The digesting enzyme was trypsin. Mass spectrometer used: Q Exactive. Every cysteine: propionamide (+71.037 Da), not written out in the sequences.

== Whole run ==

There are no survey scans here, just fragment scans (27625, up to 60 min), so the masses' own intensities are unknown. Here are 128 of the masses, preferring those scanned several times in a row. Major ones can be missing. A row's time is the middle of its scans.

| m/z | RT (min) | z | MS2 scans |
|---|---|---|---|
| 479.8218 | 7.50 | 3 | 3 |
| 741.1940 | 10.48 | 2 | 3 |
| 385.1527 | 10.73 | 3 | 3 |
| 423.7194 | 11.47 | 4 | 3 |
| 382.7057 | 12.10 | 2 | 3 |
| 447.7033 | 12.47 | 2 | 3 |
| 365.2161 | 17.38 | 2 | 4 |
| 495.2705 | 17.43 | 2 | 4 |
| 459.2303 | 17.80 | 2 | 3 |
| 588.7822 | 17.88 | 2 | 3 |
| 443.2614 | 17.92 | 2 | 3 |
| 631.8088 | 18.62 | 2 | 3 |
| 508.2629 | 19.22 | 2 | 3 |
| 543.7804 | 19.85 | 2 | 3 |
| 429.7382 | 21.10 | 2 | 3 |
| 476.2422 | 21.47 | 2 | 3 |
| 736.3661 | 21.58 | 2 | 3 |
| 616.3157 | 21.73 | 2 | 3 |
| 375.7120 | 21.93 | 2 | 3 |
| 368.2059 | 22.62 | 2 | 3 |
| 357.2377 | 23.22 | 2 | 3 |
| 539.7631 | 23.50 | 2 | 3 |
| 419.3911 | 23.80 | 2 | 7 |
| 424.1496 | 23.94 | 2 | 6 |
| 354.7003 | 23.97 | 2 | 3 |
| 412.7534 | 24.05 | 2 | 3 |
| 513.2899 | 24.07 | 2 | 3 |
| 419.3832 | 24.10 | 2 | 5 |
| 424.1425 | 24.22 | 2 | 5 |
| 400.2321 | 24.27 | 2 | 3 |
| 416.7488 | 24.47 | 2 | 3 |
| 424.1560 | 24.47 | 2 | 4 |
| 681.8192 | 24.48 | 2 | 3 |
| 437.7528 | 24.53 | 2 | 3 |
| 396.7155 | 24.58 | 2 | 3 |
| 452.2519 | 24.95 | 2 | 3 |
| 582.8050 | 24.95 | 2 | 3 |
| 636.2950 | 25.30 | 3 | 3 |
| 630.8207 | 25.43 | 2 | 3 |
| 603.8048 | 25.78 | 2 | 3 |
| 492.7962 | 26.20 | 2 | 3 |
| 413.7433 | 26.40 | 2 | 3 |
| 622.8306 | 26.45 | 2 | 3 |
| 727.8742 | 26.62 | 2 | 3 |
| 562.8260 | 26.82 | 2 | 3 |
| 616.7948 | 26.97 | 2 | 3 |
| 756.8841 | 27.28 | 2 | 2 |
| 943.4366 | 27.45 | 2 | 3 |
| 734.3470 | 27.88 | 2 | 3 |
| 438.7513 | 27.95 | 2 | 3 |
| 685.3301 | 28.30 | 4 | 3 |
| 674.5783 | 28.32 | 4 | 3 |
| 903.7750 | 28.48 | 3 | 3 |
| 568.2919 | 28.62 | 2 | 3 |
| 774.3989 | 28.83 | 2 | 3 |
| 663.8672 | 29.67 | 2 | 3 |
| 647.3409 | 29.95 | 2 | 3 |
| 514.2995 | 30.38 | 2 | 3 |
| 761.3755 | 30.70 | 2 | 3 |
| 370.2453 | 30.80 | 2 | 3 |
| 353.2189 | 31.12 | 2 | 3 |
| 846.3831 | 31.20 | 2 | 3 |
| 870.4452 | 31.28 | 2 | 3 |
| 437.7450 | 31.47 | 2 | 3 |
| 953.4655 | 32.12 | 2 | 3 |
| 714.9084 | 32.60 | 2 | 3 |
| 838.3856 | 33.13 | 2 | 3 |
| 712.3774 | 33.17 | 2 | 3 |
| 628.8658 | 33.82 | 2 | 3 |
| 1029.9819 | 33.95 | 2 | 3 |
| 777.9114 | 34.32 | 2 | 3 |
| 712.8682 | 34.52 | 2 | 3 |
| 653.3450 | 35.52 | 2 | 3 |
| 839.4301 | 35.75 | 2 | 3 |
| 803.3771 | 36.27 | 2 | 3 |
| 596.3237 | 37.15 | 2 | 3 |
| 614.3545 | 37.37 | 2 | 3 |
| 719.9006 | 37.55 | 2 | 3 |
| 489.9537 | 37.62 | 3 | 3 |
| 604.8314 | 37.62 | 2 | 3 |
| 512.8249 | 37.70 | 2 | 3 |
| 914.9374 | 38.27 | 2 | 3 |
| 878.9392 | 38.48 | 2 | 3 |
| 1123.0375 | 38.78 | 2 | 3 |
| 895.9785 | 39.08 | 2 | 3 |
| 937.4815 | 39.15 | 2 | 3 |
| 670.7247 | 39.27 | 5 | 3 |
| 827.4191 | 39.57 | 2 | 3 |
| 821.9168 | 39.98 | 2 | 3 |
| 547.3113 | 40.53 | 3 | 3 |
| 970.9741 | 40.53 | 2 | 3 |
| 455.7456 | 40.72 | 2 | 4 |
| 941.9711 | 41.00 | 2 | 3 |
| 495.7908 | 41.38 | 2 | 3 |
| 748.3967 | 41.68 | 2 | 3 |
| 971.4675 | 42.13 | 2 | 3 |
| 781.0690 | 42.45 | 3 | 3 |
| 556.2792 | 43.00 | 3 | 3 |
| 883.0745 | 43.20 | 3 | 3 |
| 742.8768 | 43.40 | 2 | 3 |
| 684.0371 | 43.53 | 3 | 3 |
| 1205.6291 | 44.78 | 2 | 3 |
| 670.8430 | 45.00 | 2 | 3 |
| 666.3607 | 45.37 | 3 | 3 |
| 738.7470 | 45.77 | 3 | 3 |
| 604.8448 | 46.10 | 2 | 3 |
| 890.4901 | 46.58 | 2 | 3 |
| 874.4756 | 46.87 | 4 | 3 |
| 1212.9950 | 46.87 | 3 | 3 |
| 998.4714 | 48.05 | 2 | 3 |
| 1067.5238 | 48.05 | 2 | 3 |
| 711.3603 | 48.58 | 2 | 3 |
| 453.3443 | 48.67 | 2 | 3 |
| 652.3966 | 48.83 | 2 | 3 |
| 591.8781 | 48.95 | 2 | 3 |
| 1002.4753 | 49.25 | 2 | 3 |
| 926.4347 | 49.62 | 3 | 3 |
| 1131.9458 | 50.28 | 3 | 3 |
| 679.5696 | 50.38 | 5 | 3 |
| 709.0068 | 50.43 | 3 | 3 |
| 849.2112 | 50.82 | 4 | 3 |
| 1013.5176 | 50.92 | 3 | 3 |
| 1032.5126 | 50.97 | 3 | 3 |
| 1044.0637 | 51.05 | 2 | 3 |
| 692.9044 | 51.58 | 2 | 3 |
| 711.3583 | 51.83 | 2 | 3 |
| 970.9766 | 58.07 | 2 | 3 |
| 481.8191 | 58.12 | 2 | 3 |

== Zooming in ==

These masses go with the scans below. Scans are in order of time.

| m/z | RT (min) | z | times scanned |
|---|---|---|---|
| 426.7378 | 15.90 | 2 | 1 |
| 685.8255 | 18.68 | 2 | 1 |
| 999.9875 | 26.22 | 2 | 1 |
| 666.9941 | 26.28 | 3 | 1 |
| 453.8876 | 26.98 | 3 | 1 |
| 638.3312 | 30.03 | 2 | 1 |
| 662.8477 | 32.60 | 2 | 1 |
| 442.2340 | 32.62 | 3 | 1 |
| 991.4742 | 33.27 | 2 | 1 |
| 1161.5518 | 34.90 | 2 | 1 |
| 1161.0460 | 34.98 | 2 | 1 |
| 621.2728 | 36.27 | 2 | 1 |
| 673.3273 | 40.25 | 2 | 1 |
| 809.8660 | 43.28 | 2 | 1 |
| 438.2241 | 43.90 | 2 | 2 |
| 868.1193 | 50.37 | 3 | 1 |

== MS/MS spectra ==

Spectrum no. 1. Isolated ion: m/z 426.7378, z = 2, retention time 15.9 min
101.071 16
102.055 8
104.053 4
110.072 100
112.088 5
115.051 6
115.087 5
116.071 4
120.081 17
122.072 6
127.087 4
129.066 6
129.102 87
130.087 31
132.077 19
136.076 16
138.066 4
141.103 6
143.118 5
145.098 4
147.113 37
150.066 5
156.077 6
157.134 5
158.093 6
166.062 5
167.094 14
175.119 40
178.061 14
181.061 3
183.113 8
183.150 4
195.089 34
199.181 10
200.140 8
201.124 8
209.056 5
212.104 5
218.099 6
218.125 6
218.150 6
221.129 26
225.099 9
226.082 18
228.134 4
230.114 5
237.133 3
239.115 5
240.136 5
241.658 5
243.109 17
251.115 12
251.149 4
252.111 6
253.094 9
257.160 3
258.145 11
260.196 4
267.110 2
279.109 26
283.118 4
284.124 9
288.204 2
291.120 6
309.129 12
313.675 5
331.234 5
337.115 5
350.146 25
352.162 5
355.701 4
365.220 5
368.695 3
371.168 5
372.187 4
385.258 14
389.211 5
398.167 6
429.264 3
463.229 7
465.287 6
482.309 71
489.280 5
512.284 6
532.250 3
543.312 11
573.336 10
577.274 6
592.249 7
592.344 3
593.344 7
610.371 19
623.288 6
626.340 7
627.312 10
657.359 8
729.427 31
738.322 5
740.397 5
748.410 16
Peptide: NQQPPIR, firm
Fragment matches:
101.071	Imm-Q
112.088	Imm-R-NH3
158.093	y1-NH3
175.119	y1
225.099	b2-H2O
226.082	b2-NH3
241.658	y4++
243.109	b2
288.204	y2
371.168	b3
385.258	y3
465.287	y4-NH3
482.309	y4
593.344	y5-NH3
610.371	y5

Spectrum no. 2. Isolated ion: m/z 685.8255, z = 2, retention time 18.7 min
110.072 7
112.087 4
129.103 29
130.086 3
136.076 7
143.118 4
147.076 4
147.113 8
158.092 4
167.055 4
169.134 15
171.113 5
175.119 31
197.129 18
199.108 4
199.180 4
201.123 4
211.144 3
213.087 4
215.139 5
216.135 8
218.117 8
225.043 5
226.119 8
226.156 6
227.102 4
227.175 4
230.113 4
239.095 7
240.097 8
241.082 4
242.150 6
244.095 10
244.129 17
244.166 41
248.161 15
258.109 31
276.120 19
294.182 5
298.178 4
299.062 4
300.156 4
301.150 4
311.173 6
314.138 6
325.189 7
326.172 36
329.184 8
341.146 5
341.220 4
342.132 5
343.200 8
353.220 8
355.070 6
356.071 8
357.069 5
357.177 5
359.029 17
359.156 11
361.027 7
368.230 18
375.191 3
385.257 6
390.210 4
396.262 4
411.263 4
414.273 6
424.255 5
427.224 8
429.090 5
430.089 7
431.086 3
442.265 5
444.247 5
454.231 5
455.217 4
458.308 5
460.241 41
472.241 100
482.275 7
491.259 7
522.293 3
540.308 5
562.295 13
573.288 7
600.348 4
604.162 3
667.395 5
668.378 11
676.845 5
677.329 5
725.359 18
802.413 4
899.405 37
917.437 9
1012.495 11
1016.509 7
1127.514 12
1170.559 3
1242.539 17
Peptide: KDDICYATTNR, firm
Fragment matches:
112.087	Imm-R-NH3
136.076	Imm-Y
158.092	y1-NH3
175.119	y1
216.135	a2
226.119	b2-H2O
227.102	b2-NH3
244.129	b2
341.146	b3-H2O
342.132	b3-NH3
359.156	b3
390.210	y3
444.247	a4
454.231	b4-H2O
455.217	b4-NH3
472.241	b4
491.259	y4
562.295	y5
725.359	y6
899.405	y7
1012.495	y8
1127.514	y9
1242.539	y10

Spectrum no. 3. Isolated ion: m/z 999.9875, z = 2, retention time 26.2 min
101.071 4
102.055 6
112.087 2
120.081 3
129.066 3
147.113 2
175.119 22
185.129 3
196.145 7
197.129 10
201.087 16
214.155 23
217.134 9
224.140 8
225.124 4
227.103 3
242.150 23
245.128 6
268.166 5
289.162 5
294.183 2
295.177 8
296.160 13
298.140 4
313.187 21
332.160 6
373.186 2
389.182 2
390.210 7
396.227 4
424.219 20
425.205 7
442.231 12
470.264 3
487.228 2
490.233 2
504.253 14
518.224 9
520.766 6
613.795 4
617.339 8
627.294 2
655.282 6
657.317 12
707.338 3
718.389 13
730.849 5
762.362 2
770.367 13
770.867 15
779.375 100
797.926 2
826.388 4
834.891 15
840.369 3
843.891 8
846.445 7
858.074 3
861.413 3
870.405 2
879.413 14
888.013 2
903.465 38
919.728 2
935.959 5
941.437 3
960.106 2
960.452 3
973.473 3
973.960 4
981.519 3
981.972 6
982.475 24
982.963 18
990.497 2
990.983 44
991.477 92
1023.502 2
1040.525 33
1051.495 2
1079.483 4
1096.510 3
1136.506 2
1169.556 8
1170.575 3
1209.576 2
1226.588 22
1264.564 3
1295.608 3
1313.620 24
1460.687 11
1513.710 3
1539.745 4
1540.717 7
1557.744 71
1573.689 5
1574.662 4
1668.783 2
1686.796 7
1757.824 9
Peptide: QLAEPFSGEHGQTLNTNR, firm
Fragment matches:
101.071	a1
102.055	Imm-E
112.087	Imm-R-NH3
120.081	Imm-F
175.119	y1
185.129	int(LA)
201.087	int(AE)
214.155	a2
217.134	int(PF-CO)
224.140	b2-H2O
225.124	b2-NH3
227.103	int(EP)
242.150	b2
245.128	int(PF)
289.162	y2
295.177	b3-H2O
296.160	b3-NH3
298.140	int(AEP)
313.187	b3
332.160	int(PFS)
373.186	y3-NH3
389.182	int(PFSG)
390.210	y3
424.219	b4-H2O
425.205	b4-NH3
442.231	b4
487.228	y4-NH3
504.253	y4
518.224	int(PFSGE)
520.766	y9++
613.795	y11++
617.339	y5
655.282	int(PFSGEH)
657.317	y12++
718.389	y6
730.849	y13++
770.367	y14-H2O++
770.867	y14-NH3++
779.375	y14++
834.891	y15-H2O++
843.891	y15++
846.445	y7
870.405	y16-H2O++
879.413	y16++
903.465	y8
935.959	y17++
941.437	b9-H2O
990.983	precursor-H2O++
991.477	precursor-NH3++
1023.502	y9-NH3
1040.525	y9
1079.483	b10-NH3
1096.510	b10
1136.506	b11-NH3
1169.556	y10
1226.588	y11
1264.564	b12-NH3
1295.608	y12-H2O
1313.620	y12
1460.687	y13
1539.745	y14-H2O
1540.717	y14-NH3
1557.744	y14
1668.783	y15-H2O
1686.796	y15
1757.824	y16

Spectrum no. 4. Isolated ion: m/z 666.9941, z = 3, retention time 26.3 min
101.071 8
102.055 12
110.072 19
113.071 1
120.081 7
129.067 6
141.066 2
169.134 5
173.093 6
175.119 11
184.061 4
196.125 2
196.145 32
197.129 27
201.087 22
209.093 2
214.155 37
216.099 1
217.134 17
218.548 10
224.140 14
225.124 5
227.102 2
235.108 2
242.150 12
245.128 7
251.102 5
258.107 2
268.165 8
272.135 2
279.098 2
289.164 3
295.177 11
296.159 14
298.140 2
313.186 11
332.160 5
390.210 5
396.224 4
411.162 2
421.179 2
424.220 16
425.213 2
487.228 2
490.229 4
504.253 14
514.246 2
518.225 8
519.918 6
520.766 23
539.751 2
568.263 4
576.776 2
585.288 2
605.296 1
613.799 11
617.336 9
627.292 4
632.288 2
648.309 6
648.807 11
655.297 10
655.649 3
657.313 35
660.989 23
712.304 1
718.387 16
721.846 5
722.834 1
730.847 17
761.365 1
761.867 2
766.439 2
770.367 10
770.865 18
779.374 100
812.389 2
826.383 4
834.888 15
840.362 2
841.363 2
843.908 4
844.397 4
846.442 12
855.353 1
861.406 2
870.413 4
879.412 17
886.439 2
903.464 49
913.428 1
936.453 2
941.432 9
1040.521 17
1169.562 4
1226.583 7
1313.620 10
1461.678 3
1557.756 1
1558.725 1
The same neutral mass as scan 3, at another charge and at about the same time. Recurring here: scan 3's y11, y11++, y12, y12++, y13++, y14, y14++ and y16++.
Peptide: QLAEPFSGEHGQTLNTNR, firm
Fragment matches:
101.071	a1
102.055	Imm-E
110.072	Imm-H
120.081	Imm-F
173.093	int(AE-CO)
175.119	y1
201.087	int(AE)
209.093	int(EP-H2O)
214.155	a2
216.099	int(NT)
217.134	int(PF-CO)
224.140	b2-H2O
225.124	b2-NH3
227.102	int(EP)
235.108	int(FS)
242.150	b2
245.128	int(PF)
272.135	y2-NH3
289.164	y2
295.177	b3-H2O
296.159	b3-NH3
298.140	int(AEP)
313.186	b3
332.160	int(PFS)
390.210	y3
411.162	int(SGEH)
424.220	b4-H2O
487.228	y4-NH3
504.253	y4
518.225	int(PFSGE)
520.766	y9++
539.751	b10-H2O++
568.263	b11-H2O++
576.776	y10-NH3++
585.288	y10++
613.799	y11++
617.336	y5
632.288	b12-H2O++
648.309	y12-H2O++
648.807	y12-NH3++
657.313	y12++
660.989	precursor-H2O+++
718.387	y6
721.846	y13-H2O++
730.847	y13++
770.367	y14-H2O++
770.865	y14-NH3++
779.374	y14++
812.389	b8-H2O
834.888	y15-H2O++
846.442	y7
870.413	y16-H2O++
879.412	y16++
886.439	y8-NH3
903.464	y8
941.432	b9-H2O
1040.521	y9
1169.562	y10
1226.583	y11
1313.620	y12
1557.756	y14

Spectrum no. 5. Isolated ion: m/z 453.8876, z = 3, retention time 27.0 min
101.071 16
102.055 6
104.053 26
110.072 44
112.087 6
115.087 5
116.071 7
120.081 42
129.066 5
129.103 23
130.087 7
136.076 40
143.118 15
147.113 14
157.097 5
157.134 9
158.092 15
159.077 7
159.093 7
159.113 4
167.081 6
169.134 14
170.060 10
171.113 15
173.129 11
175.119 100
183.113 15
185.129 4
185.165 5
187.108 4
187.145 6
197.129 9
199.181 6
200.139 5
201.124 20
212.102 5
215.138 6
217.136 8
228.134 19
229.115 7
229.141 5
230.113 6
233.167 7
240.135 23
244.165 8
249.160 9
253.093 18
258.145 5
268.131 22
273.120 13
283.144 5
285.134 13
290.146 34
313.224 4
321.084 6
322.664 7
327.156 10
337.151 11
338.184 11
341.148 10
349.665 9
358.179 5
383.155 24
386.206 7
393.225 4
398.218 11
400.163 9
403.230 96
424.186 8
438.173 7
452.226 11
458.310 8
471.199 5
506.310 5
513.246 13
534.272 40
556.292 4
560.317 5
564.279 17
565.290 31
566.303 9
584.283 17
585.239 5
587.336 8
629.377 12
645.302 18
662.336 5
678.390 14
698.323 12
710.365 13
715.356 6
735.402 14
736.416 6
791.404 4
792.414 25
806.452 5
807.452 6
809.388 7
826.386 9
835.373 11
Peptide: LFHDANQMLDR, firm
Fragment matches:
101.071	Imm-Q
104.053	Imm-M
110.072	Imm-H
112.087	Imm-R-NH3
120.081	Imm-F
158.092	y1-NH3
175.119	y1
233.167	a2
253.093	int(HD)
273.120	y2-NH3
285.134	int(FH)
290.146	y2
322.664	y5-H2O++
349.665	b6++
386.206	y3-NH3
398.218	b3
400.163	int(FHD)
403.230	y3
438.173	int(HDAN)
471.199	int(FHDA)
513.246	b4
534.272	y4
556.292	a5
584.283	b5
645.302	y5-NH3
662.336	y5
698.323	b6
826.386	b7

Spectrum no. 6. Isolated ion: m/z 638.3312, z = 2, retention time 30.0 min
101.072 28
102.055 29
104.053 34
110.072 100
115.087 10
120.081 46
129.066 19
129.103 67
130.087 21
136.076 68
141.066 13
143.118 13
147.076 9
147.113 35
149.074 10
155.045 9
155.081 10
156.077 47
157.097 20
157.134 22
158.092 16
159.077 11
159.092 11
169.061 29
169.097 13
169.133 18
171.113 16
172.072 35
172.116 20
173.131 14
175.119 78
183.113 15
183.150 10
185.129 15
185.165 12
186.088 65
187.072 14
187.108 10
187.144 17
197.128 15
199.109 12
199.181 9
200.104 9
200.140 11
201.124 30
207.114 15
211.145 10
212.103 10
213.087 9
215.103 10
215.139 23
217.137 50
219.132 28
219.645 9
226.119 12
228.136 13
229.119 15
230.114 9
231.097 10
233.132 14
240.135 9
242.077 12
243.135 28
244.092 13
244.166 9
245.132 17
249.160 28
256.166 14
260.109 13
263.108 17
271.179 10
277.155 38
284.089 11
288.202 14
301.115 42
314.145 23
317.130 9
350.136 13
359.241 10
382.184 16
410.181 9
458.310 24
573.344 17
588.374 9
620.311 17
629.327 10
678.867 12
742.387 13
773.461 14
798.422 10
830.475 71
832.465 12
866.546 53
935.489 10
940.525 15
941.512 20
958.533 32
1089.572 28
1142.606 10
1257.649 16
Peptide: GQMQGSIDVALR at M+1, firm
Fragment matches:
101.072	Imm-Q
104.053	Imm-M
158.092	a2
169.061	b2-NH3
175.119	y1
186.088	b2
271.179	y2-NH3
288.202	y2
317.130	b3
359.241	y3
458.310	y4
773.461	y7
830.475	y8
940.525	y9-H2O
941.512	y9-NH3
958.533	y9
1089.572	y10

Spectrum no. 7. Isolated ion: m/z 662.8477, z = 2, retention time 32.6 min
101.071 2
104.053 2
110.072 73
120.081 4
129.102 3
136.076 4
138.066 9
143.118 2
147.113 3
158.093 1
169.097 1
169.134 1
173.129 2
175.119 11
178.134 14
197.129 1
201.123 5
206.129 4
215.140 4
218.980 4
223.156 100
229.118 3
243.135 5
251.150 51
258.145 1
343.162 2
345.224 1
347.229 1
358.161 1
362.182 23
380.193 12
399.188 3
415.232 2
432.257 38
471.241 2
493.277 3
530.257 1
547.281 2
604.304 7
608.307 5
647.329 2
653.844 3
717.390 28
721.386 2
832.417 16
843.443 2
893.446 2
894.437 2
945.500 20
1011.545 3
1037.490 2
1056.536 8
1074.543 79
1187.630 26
Peptide: HIEIDLGDSGLR, firm
Fragment matches:
110.072	Imm-H
158.093	y1-NH3
175.119	y1
201.123	int(ID-CO)
215.140	int(IE-CO)
223.156	a2
229.118	int(ID)
243.135	int(IE)
251.150	b2
258.145	int(SGL)
345.224	y3
358.161	int(EID)
362.182	b3-H2O
380.193	b3
415.232	y4-NH3
432.257	y4
493.277	b4
530.257	y5-NH3
547.281	y5
604.304	y6
608.307	b5
653.844	precursor-H2O++
717.390	y7
721.386	b6
832.417	y8
945.500	y9
1037.490	b10
1056.536	y10-H2O
1074.543	y10
1187.630	y11

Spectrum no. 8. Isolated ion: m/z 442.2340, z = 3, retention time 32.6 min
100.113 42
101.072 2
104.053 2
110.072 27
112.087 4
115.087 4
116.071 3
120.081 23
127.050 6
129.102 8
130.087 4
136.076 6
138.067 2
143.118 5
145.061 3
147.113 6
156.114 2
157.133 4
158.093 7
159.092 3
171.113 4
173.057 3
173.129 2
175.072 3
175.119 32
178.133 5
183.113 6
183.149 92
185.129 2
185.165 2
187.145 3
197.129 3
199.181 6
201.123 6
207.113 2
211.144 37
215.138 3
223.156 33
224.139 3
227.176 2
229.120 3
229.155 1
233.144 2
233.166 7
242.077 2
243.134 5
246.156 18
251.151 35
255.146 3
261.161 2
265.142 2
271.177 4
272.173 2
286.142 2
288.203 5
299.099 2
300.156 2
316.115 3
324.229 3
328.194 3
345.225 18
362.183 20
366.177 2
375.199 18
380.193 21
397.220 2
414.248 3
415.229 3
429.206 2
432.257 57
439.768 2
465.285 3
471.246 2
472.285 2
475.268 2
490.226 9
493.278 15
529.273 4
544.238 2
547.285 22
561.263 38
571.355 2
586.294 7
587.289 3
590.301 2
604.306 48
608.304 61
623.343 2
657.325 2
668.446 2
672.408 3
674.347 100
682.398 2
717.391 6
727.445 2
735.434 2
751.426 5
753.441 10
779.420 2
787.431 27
The same neutral mass as scan 7, in a different charge state and at about the same time. Recurring here: that scan's b4, b5, y1, y3, y4, y5, y6 and y7.
Peptide: HIEIDLGDSGLR, firm
Fragment matches:
110.072	Imm-H
112.087	Imm-R-NH3
127.050	int(SG-H2O)
143.118	int(LG-CO)
145.061	int(SG)
158.093	y1-NH3
171.113	int(LG)
173.057	int(GD)
175.119	y1
201.123	int(ID-CO)
215.138	int(IE-CO)
223.156	a2
229.120	int(ID)
243.134	int(IE)
251.151	b2
265.142	y5-H2O++
271.177	y2-NH3
286.142	int(DLG)
288.203	y2
328.194	y3-NH3
345.225	y3
362.183	b3-H2O
380.193	b3
414.248	y4-H2O
415.229	y4-NH3
432.257	y4
465.285	a4
471.246	int(IEID)
475.268	b4-H2O
493.278	b4
529.273	y5-H2O
547.285	y5
586.294	y6-H2O
604.306	y6
608.304	b5
717.391	y7

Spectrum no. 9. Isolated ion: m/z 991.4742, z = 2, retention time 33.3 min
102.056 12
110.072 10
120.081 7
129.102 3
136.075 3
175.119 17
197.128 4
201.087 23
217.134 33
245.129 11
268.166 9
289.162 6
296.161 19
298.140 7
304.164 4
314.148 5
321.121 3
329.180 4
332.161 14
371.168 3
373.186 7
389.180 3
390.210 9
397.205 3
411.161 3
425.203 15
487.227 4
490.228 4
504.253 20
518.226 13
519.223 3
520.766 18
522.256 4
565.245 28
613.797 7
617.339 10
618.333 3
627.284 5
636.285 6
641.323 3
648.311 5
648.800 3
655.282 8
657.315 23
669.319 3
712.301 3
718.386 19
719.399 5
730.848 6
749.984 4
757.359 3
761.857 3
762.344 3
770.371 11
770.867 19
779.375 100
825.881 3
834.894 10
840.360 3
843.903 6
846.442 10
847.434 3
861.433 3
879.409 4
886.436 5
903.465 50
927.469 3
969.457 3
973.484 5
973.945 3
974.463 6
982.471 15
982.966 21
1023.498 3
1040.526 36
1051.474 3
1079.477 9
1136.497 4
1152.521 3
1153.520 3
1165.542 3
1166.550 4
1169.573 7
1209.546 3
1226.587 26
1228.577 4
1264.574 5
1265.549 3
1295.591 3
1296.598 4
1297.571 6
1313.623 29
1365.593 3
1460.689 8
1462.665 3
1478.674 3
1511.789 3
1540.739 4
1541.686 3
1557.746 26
Compared with scan 3, the neutral mass is about 17.03 Da lighter. The peaks in common include scan 3's y12, y12++, y13, y13++, y14, y14++, y15++ and y16++. Moved by the same mass: that scan's b3 to 296.161, b4 to 425.203, b10 to 1079.477.
Peptide: (pyro)-QLAEPFSGEHGQTLNTNR, firm
Fragment matches:
102.056	Imm-E
110.072	Imm-H
120.081	Imm-F
175.119	y1
197.128	a2
201.087	int(AE)
217.134	int(PF-CO)
245.129	int(PF)
268.166	a3
289.162	y2
296.161	b3
298.140	int(AEP)
314.148	int(PFS-H2O)
329.180	int(TLN)
332.161	int(PFS)
373.186	y3-NH3
389.180	int(PFSG)
390.210	y3
411.161	int(SGEH)
425.203	b4
487.227	y4-NH3
504.253	y4
518.226	int(PFSGE)
520.766	y9++
522.256	b5
613.797	y11++
617.339	y5
648.311	y12-H2O++
648.800	y12-NH3++
655.282	int(PFSGEH)
657.315	y12++
669.319	b6
718.386	y6
730.848	y13++
770.371	y14-H2O++
770.867	y14-NH3++
779.375	y14++
834.894	y15-H2O++
843.903	y15++
846.442	y7
879.409	y16++
886.436	y8-NH3
903.465	y8
982.471	precursor-H2O++
982.966	precursor-NH3++
1023.498	y9-NH3
1040.526	y9
1079.477	b10
1136.497	b11
1169.573	y10
1226.587	y11
1296.598	y12-NH3
1313.623	y12
1460.689	y13
1557.746	y14

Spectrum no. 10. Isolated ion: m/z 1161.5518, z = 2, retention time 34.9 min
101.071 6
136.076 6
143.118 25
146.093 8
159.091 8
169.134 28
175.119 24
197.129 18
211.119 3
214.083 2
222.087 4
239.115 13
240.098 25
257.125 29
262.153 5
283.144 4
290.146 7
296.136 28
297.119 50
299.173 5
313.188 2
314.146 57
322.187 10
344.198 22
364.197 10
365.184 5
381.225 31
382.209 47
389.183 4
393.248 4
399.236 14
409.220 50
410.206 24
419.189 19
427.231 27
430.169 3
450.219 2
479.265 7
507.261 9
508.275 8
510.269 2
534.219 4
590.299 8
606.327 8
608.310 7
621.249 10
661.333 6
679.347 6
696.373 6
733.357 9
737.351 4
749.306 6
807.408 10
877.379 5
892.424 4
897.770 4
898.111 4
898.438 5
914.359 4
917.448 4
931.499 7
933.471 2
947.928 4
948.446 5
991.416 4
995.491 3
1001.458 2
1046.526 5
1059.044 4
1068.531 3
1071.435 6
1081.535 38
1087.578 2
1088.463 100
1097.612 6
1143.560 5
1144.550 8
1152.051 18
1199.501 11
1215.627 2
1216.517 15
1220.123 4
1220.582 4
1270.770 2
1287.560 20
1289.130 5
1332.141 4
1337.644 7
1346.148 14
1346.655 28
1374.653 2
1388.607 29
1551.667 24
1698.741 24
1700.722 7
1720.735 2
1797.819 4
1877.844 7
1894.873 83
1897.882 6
Peptide: QQGIPVFYTAQPNQQSDEDR at M+1, firm
Fragment matches:
101.071	a1
136.076	Imm-Y
169.134	int(PV-CO)
175.119	y1
197.129	int(PV)
239.115	b2-H2O
240.098	b2-NH3
257.125	b2
290.146	y2
296.136	b3-H2O
297.119	b3-NH3
299.173	int(QGI)
314.146	b3
344.198	int(PVF)
399.236	a4
409.220	b4-H2O
410.206	b4-NH3
419.189	y3
427.231	b4
507.261	b5-NH3
534.219	y4
606.327	b6-NH3
608.310	int(PVFYT)
621.249	y5
679.347	int(PVFYTA)
749.306	y6
947.928	y16++
991.416	y8
1071.435	y9-NH3
1088.463	y9
1152.051	precursor-H2O++
1199.501	y10-NH3
1215.627	b11-H2O
1216.517	y10
1287.560	y11
1388.607	y12
1551.667	y13
1698.741	y14
1797.819	y15
1877.844	y16-NH3
1894.873	y16

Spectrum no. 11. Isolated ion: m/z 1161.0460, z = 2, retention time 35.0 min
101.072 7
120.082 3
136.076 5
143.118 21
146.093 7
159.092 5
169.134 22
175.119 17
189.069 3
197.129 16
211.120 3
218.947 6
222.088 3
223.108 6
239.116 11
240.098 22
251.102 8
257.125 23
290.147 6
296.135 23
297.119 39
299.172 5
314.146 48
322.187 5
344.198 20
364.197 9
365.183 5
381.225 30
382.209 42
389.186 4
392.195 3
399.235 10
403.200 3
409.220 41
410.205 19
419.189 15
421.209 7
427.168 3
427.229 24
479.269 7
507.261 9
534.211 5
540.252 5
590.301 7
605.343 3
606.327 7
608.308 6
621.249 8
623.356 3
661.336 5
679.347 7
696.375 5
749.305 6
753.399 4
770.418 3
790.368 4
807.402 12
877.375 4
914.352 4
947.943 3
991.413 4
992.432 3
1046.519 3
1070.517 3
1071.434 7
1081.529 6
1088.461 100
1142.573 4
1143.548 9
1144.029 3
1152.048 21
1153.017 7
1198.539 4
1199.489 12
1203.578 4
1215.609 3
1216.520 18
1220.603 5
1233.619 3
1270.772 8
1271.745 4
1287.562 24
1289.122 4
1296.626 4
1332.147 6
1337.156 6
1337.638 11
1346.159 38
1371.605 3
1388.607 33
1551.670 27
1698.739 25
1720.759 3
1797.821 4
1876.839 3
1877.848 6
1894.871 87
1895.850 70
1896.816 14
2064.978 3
Peptide: QQGIPVFYTAQPNQQSDEDR, firm
Fragment matches:
101.072	a1
120.082	Imm-F
136.076	Imm-Y
169.134	int(PV-CO)
175.119	y1
197.129	int(PV)
239.116	b2-H2O
240.098	b2-NH3
257.125	b2
290.147	y2
296.135	b3-H2O
297.119	b3-NH3
299.172	int(QGI)
314.146	b3
344.198	int(PVF)
399.235	a4
409.220	b4-H2O
410.205	b4-NH3
419.189	y3
427.229	b4
507.261	b5-NH3
534.211	y4
605.343	b6-H2O
606.327	b6-NH3
608.308	int(PVFYT)
621.249	y5
623.356	b6
679.347	int(PVFYTA)
749.305	y6
753.399	b7-NH3
770.418	b7
877.375	y7
947.943	y16++
991.413	y8
1071.434	y9-NH3
1088.461	y9
1152.048	precursor-H2O++
1199.489	y10-NH3
1215.609	b11-H2O
1216.520	y10
1233.619	b11
1287.562	y11
1388.607	y12
1551.670	y13
1698.739	y14
1797.821	y15
1876.839	y16-H2O
1877.848	y16-NH3
1894.871	y16
2064.978	y18

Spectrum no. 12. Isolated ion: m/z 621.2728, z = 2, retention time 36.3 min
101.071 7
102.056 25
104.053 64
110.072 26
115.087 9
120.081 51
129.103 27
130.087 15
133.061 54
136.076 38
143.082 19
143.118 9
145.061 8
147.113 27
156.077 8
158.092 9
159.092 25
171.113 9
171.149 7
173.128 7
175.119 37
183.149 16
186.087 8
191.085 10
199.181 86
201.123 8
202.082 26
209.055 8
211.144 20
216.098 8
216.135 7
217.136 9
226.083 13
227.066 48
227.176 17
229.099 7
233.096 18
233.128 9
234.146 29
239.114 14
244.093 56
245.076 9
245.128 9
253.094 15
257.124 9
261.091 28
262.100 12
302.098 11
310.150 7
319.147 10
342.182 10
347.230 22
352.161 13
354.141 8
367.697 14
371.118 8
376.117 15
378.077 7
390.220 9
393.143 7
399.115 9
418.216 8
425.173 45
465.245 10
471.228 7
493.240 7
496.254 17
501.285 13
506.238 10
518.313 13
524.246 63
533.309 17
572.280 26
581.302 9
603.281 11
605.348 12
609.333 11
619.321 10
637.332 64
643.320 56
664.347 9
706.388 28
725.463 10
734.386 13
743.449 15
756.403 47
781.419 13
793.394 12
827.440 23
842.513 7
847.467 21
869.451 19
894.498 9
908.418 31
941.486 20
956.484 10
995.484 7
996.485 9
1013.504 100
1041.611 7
Peptide: GGSMDEMWLSK at M+1, good
Fragment matches:
102.056	Imm-E
104.053	Imm-M
129.103	y1-H2O
130.087	y1-NH3
147.113	y1
159.092	Imm-W
202.082	b3
216.135	y2-H2O
234.146	y2
347.230	y3
533.309	y4
664.347	y5
793.394	y6
908.418	y7

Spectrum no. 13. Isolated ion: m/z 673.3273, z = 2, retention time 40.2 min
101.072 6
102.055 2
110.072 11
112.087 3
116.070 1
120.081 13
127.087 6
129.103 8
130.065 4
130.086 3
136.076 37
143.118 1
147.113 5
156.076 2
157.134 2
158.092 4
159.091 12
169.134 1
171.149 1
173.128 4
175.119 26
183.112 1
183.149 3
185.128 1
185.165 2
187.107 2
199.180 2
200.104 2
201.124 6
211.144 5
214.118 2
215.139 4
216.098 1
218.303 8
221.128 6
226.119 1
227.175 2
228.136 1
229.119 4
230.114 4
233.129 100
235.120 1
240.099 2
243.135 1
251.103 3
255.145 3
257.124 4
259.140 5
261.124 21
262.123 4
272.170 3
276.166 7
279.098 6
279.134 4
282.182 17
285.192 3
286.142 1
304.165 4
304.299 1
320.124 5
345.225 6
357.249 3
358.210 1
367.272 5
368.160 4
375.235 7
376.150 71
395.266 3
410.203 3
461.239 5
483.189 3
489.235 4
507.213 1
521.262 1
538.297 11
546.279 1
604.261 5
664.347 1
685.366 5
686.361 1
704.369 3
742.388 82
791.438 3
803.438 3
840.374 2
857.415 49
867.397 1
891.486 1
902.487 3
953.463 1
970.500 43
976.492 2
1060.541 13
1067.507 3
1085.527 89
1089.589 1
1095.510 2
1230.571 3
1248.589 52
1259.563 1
Peptide: PYDLDGFYVTR, firm
Fragment matches:
112.087	Imm-R-NH3
120.081	Imm-F
136.076	Imm-Y
158.092	y1-NH3
173.128	int(VT-CO)
175.119	y1
183.112	int(VT-H2O)
201.124	int(VT)
229.119	int(DL)
233.129	a2
251.103	int(YD-CO)
259.140	y2-NH3
261.124	b2
276.166	y2
279.098	int(YD)
286.142	int(LDG)
320.124	int(DGF)
358.210	y3-NH3
368.160	int(GFY)
375.235	y3
376.150	b3
461.239	a4
483.189	int(DGFY)
489.235	b4
538.297	y4
604.261	b5
685.366	y5
742.388	y6
857.415	y7
970.500	y8
1067.507	y9-H2O
1085.527	y9
1230.571	y10-H2O
1248.589	y10

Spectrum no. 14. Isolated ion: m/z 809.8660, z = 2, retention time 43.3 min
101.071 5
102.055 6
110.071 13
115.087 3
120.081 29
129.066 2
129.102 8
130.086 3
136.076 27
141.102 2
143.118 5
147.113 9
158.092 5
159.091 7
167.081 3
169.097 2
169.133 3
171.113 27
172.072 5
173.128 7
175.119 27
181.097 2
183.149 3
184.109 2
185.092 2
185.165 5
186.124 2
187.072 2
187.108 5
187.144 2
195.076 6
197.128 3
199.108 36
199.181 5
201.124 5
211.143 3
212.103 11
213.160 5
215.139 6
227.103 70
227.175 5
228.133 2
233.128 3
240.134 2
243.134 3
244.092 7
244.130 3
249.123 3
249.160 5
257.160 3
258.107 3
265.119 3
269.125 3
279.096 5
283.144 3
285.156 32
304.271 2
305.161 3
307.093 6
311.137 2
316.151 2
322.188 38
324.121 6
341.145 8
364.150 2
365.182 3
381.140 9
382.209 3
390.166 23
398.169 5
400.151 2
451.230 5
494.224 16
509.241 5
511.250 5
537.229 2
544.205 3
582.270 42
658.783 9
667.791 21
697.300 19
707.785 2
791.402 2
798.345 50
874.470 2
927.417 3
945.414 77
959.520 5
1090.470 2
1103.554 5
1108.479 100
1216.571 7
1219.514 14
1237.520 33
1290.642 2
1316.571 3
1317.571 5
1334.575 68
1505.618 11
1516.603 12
Peptide: IGNPEYFTDMEFR, firm
Fragment matches:
102.055	Imm-E
120.081	Imm-F
136.076	Imm-Y
143.118	a2
158.092	y1-NH3
171.113	b2
172.072	int(GN)
175.119	y1
184.109	int(NP-CO)
199.108	int(PE-CO)
212.103	int(NP)
227.103	int(PE)
249.123	int(FT)
257.160	a3
269.125	int(GNP)
283.144	int(YF-CO)
285.156	b3
305.161	y2-NH3
311.137	int(YF)
322.188	y2
341.145	int(NPE)
364.150	int(FTD)
365.182	b4-NH3
382.209	b4
390.166	int(PEY)
398.169	int(GNPE)
451.230	y3
494.224	b5-NH3
511.250	b5
582.270	y4
658.783	y10-H2O++
667.791	y10++
697.300	y5
798.345	y6
945.414	y7
1090.470	y8-H2O
1108.479	y8
1219.514	y9-H2O
1237.520	y9
1316.571	y10-H2O
1334.575	y10

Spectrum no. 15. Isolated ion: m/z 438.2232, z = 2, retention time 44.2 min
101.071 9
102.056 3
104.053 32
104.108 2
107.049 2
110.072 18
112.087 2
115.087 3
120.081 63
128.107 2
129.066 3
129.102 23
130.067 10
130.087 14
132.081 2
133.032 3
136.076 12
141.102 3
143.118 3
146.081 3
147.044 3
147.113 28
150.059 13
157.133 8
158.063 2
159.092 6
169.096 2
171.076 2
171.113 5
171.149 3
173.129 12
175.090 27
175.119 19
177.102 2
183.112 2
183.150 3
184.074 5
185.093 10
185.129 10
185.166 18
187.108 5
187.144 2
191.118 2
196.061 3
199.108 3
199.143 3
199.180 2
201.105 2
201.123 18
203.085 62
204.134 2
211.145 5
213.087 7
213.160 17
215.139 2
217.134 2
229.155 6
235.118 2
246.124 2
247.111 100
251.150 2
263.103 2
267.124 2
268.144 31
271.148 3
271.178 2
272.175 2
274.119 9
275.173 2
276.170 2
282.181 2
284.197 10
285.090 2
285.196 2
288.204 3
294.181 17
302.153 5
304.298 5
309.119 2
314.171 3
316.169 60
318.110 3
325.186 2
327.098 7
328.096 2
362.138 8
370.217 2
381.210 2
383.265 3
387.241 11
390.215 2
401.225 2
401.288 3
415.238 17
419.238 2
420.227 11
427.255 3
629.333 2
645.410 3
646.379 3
Peptide: MALVVDPM, firm
Fragment matches:
104.053	Imm-M
150.059	y1
175.090	a2
203.085	b2
247.111	y2
284.197	int(ALV)
314.171	int(VVD)
316.169	b3
362.138	y3
383.265	int(ALVV)
387.241	a4
415.238	b4
427.255	int(LVVD)
629.333	b6

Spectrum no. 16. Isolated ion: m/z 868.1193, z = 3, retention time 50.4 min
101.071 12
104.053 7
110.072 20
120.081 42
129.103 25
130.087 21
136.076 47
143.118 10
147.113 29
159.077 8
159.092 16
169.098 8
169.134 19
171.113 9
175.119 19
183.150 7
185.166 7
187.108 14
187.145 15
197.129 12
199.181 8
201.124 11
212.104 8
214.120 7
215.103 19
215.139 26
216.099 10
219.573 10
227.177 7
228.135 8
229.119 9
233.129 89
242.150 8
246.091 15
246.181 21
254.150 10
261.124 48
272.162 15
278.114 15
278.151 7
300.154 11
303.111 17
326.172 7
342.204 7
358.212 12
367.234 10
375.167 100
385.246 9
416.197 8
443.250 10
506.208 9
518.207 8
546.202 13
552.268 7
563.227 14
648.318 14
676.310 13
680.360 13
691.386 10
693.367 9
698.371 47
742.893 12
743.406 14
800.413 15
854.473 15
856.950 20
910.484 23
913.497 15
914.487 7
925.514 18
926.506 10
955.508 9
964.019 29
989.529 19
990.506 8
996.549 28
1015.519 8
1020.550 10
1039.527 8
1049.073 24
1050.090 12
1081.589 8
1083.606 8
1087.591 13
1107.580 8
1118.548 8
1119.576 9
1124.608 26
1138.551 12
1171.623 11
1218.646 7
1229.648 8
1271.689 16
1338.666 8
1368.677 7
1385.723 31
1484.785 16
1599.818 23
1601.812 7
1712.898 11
Peptide: PYNMGITLLDVNFQAARPPEEVK, firm
Fragment matches:
101.071	Imm-Q
104.053	Imm-M
120.081	Imm-F
129.103	y1-H2O
130.087	y1-NH3
136.076	Imm-Y
143.118	int(GI-CO)
147.113	y1
171.113	int(GI)
187.108	int(DV-CO)
187.145	int(IT-CO)
197.129	int(IT-H2O)
199.181	int(LL-CO)
201.124	int(LD-CO)
214.120	int(VN)
215.103	int(DV)
215.139	int(IT)
227.177	int(LL)
229.119	int(LD)
233.129	a2
246.091	int(NM)
246.181	y2
254.150	int(GIT-H2O)
261.124	b2
272.162	int(GIT)
278.114	int(YN)
303.111	int(NMG)
342.204	int(LLD)
375.167	b3
385.246	int(GITL)
416.197	int(NMGI)
443.250	int(TLLD)
506.208	b4
546.202	b5-NH3
552.268	int(PPEEV)
563.227	b5
648.318	a6
676.310	b6
680.360	y6-H2O
693.367	y12++
698.371	y6
742.893	y13++
800.413	y14++
854.473	y7
856.950	y15++
913.497	y16++
925.514	y8
955.508	y17-NH3++
964.019	y17++
996.549	y9
1020.550	y18++
1049.073	y19++
1107.580	y10-NH3
1118.548	b10
1124.608	y10
1171.623	y21++
1271.689	y11
1368.677	y12-NH3
1385.723	y12
1484.785	y13
1599.818	y14
1712.898	y15

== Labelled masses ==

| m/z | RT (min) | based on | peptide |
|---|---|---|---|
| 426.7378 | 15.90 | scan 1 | NQQPPIR |
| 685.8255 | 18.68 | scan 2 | KDDICYATTNR |
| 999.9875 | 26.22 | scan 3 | QLAEPFSGEHGQTLNTNR |
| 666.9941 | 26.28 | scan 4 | QLAEPFSGEHGQTLNTNR |
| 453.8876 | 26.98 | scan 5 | LFHDANQMLDR |
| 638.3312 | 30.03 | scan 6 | GQMQGSIDVALR at M+1 |
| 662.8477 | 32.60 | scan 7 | HIEIDLGDSGLR |
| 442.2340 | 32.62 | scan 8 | HIEIDLGDSGLR |
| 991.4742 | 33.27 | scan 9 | (pyro)-QLAEPFSGEHGQTLNTNR |
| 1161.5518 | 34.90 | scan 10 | QQGIPVFYTAQPNQQSDEDR at M+1 |
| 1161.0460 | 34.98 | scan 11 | QQGIPVFYTAQPNQQSDEDR |
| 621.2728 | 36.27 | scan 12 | GGSMDEMWLSK at M+1 |
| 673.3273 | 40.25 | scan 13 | PYDLDGFYVTR |
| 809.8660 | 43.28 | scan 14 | IGNPEYFTDMEFR |
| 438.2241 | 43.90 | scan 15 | MALVVDPM |
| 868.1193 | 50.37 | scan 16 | PYNMGITLLDVNFQAARPPEEVK |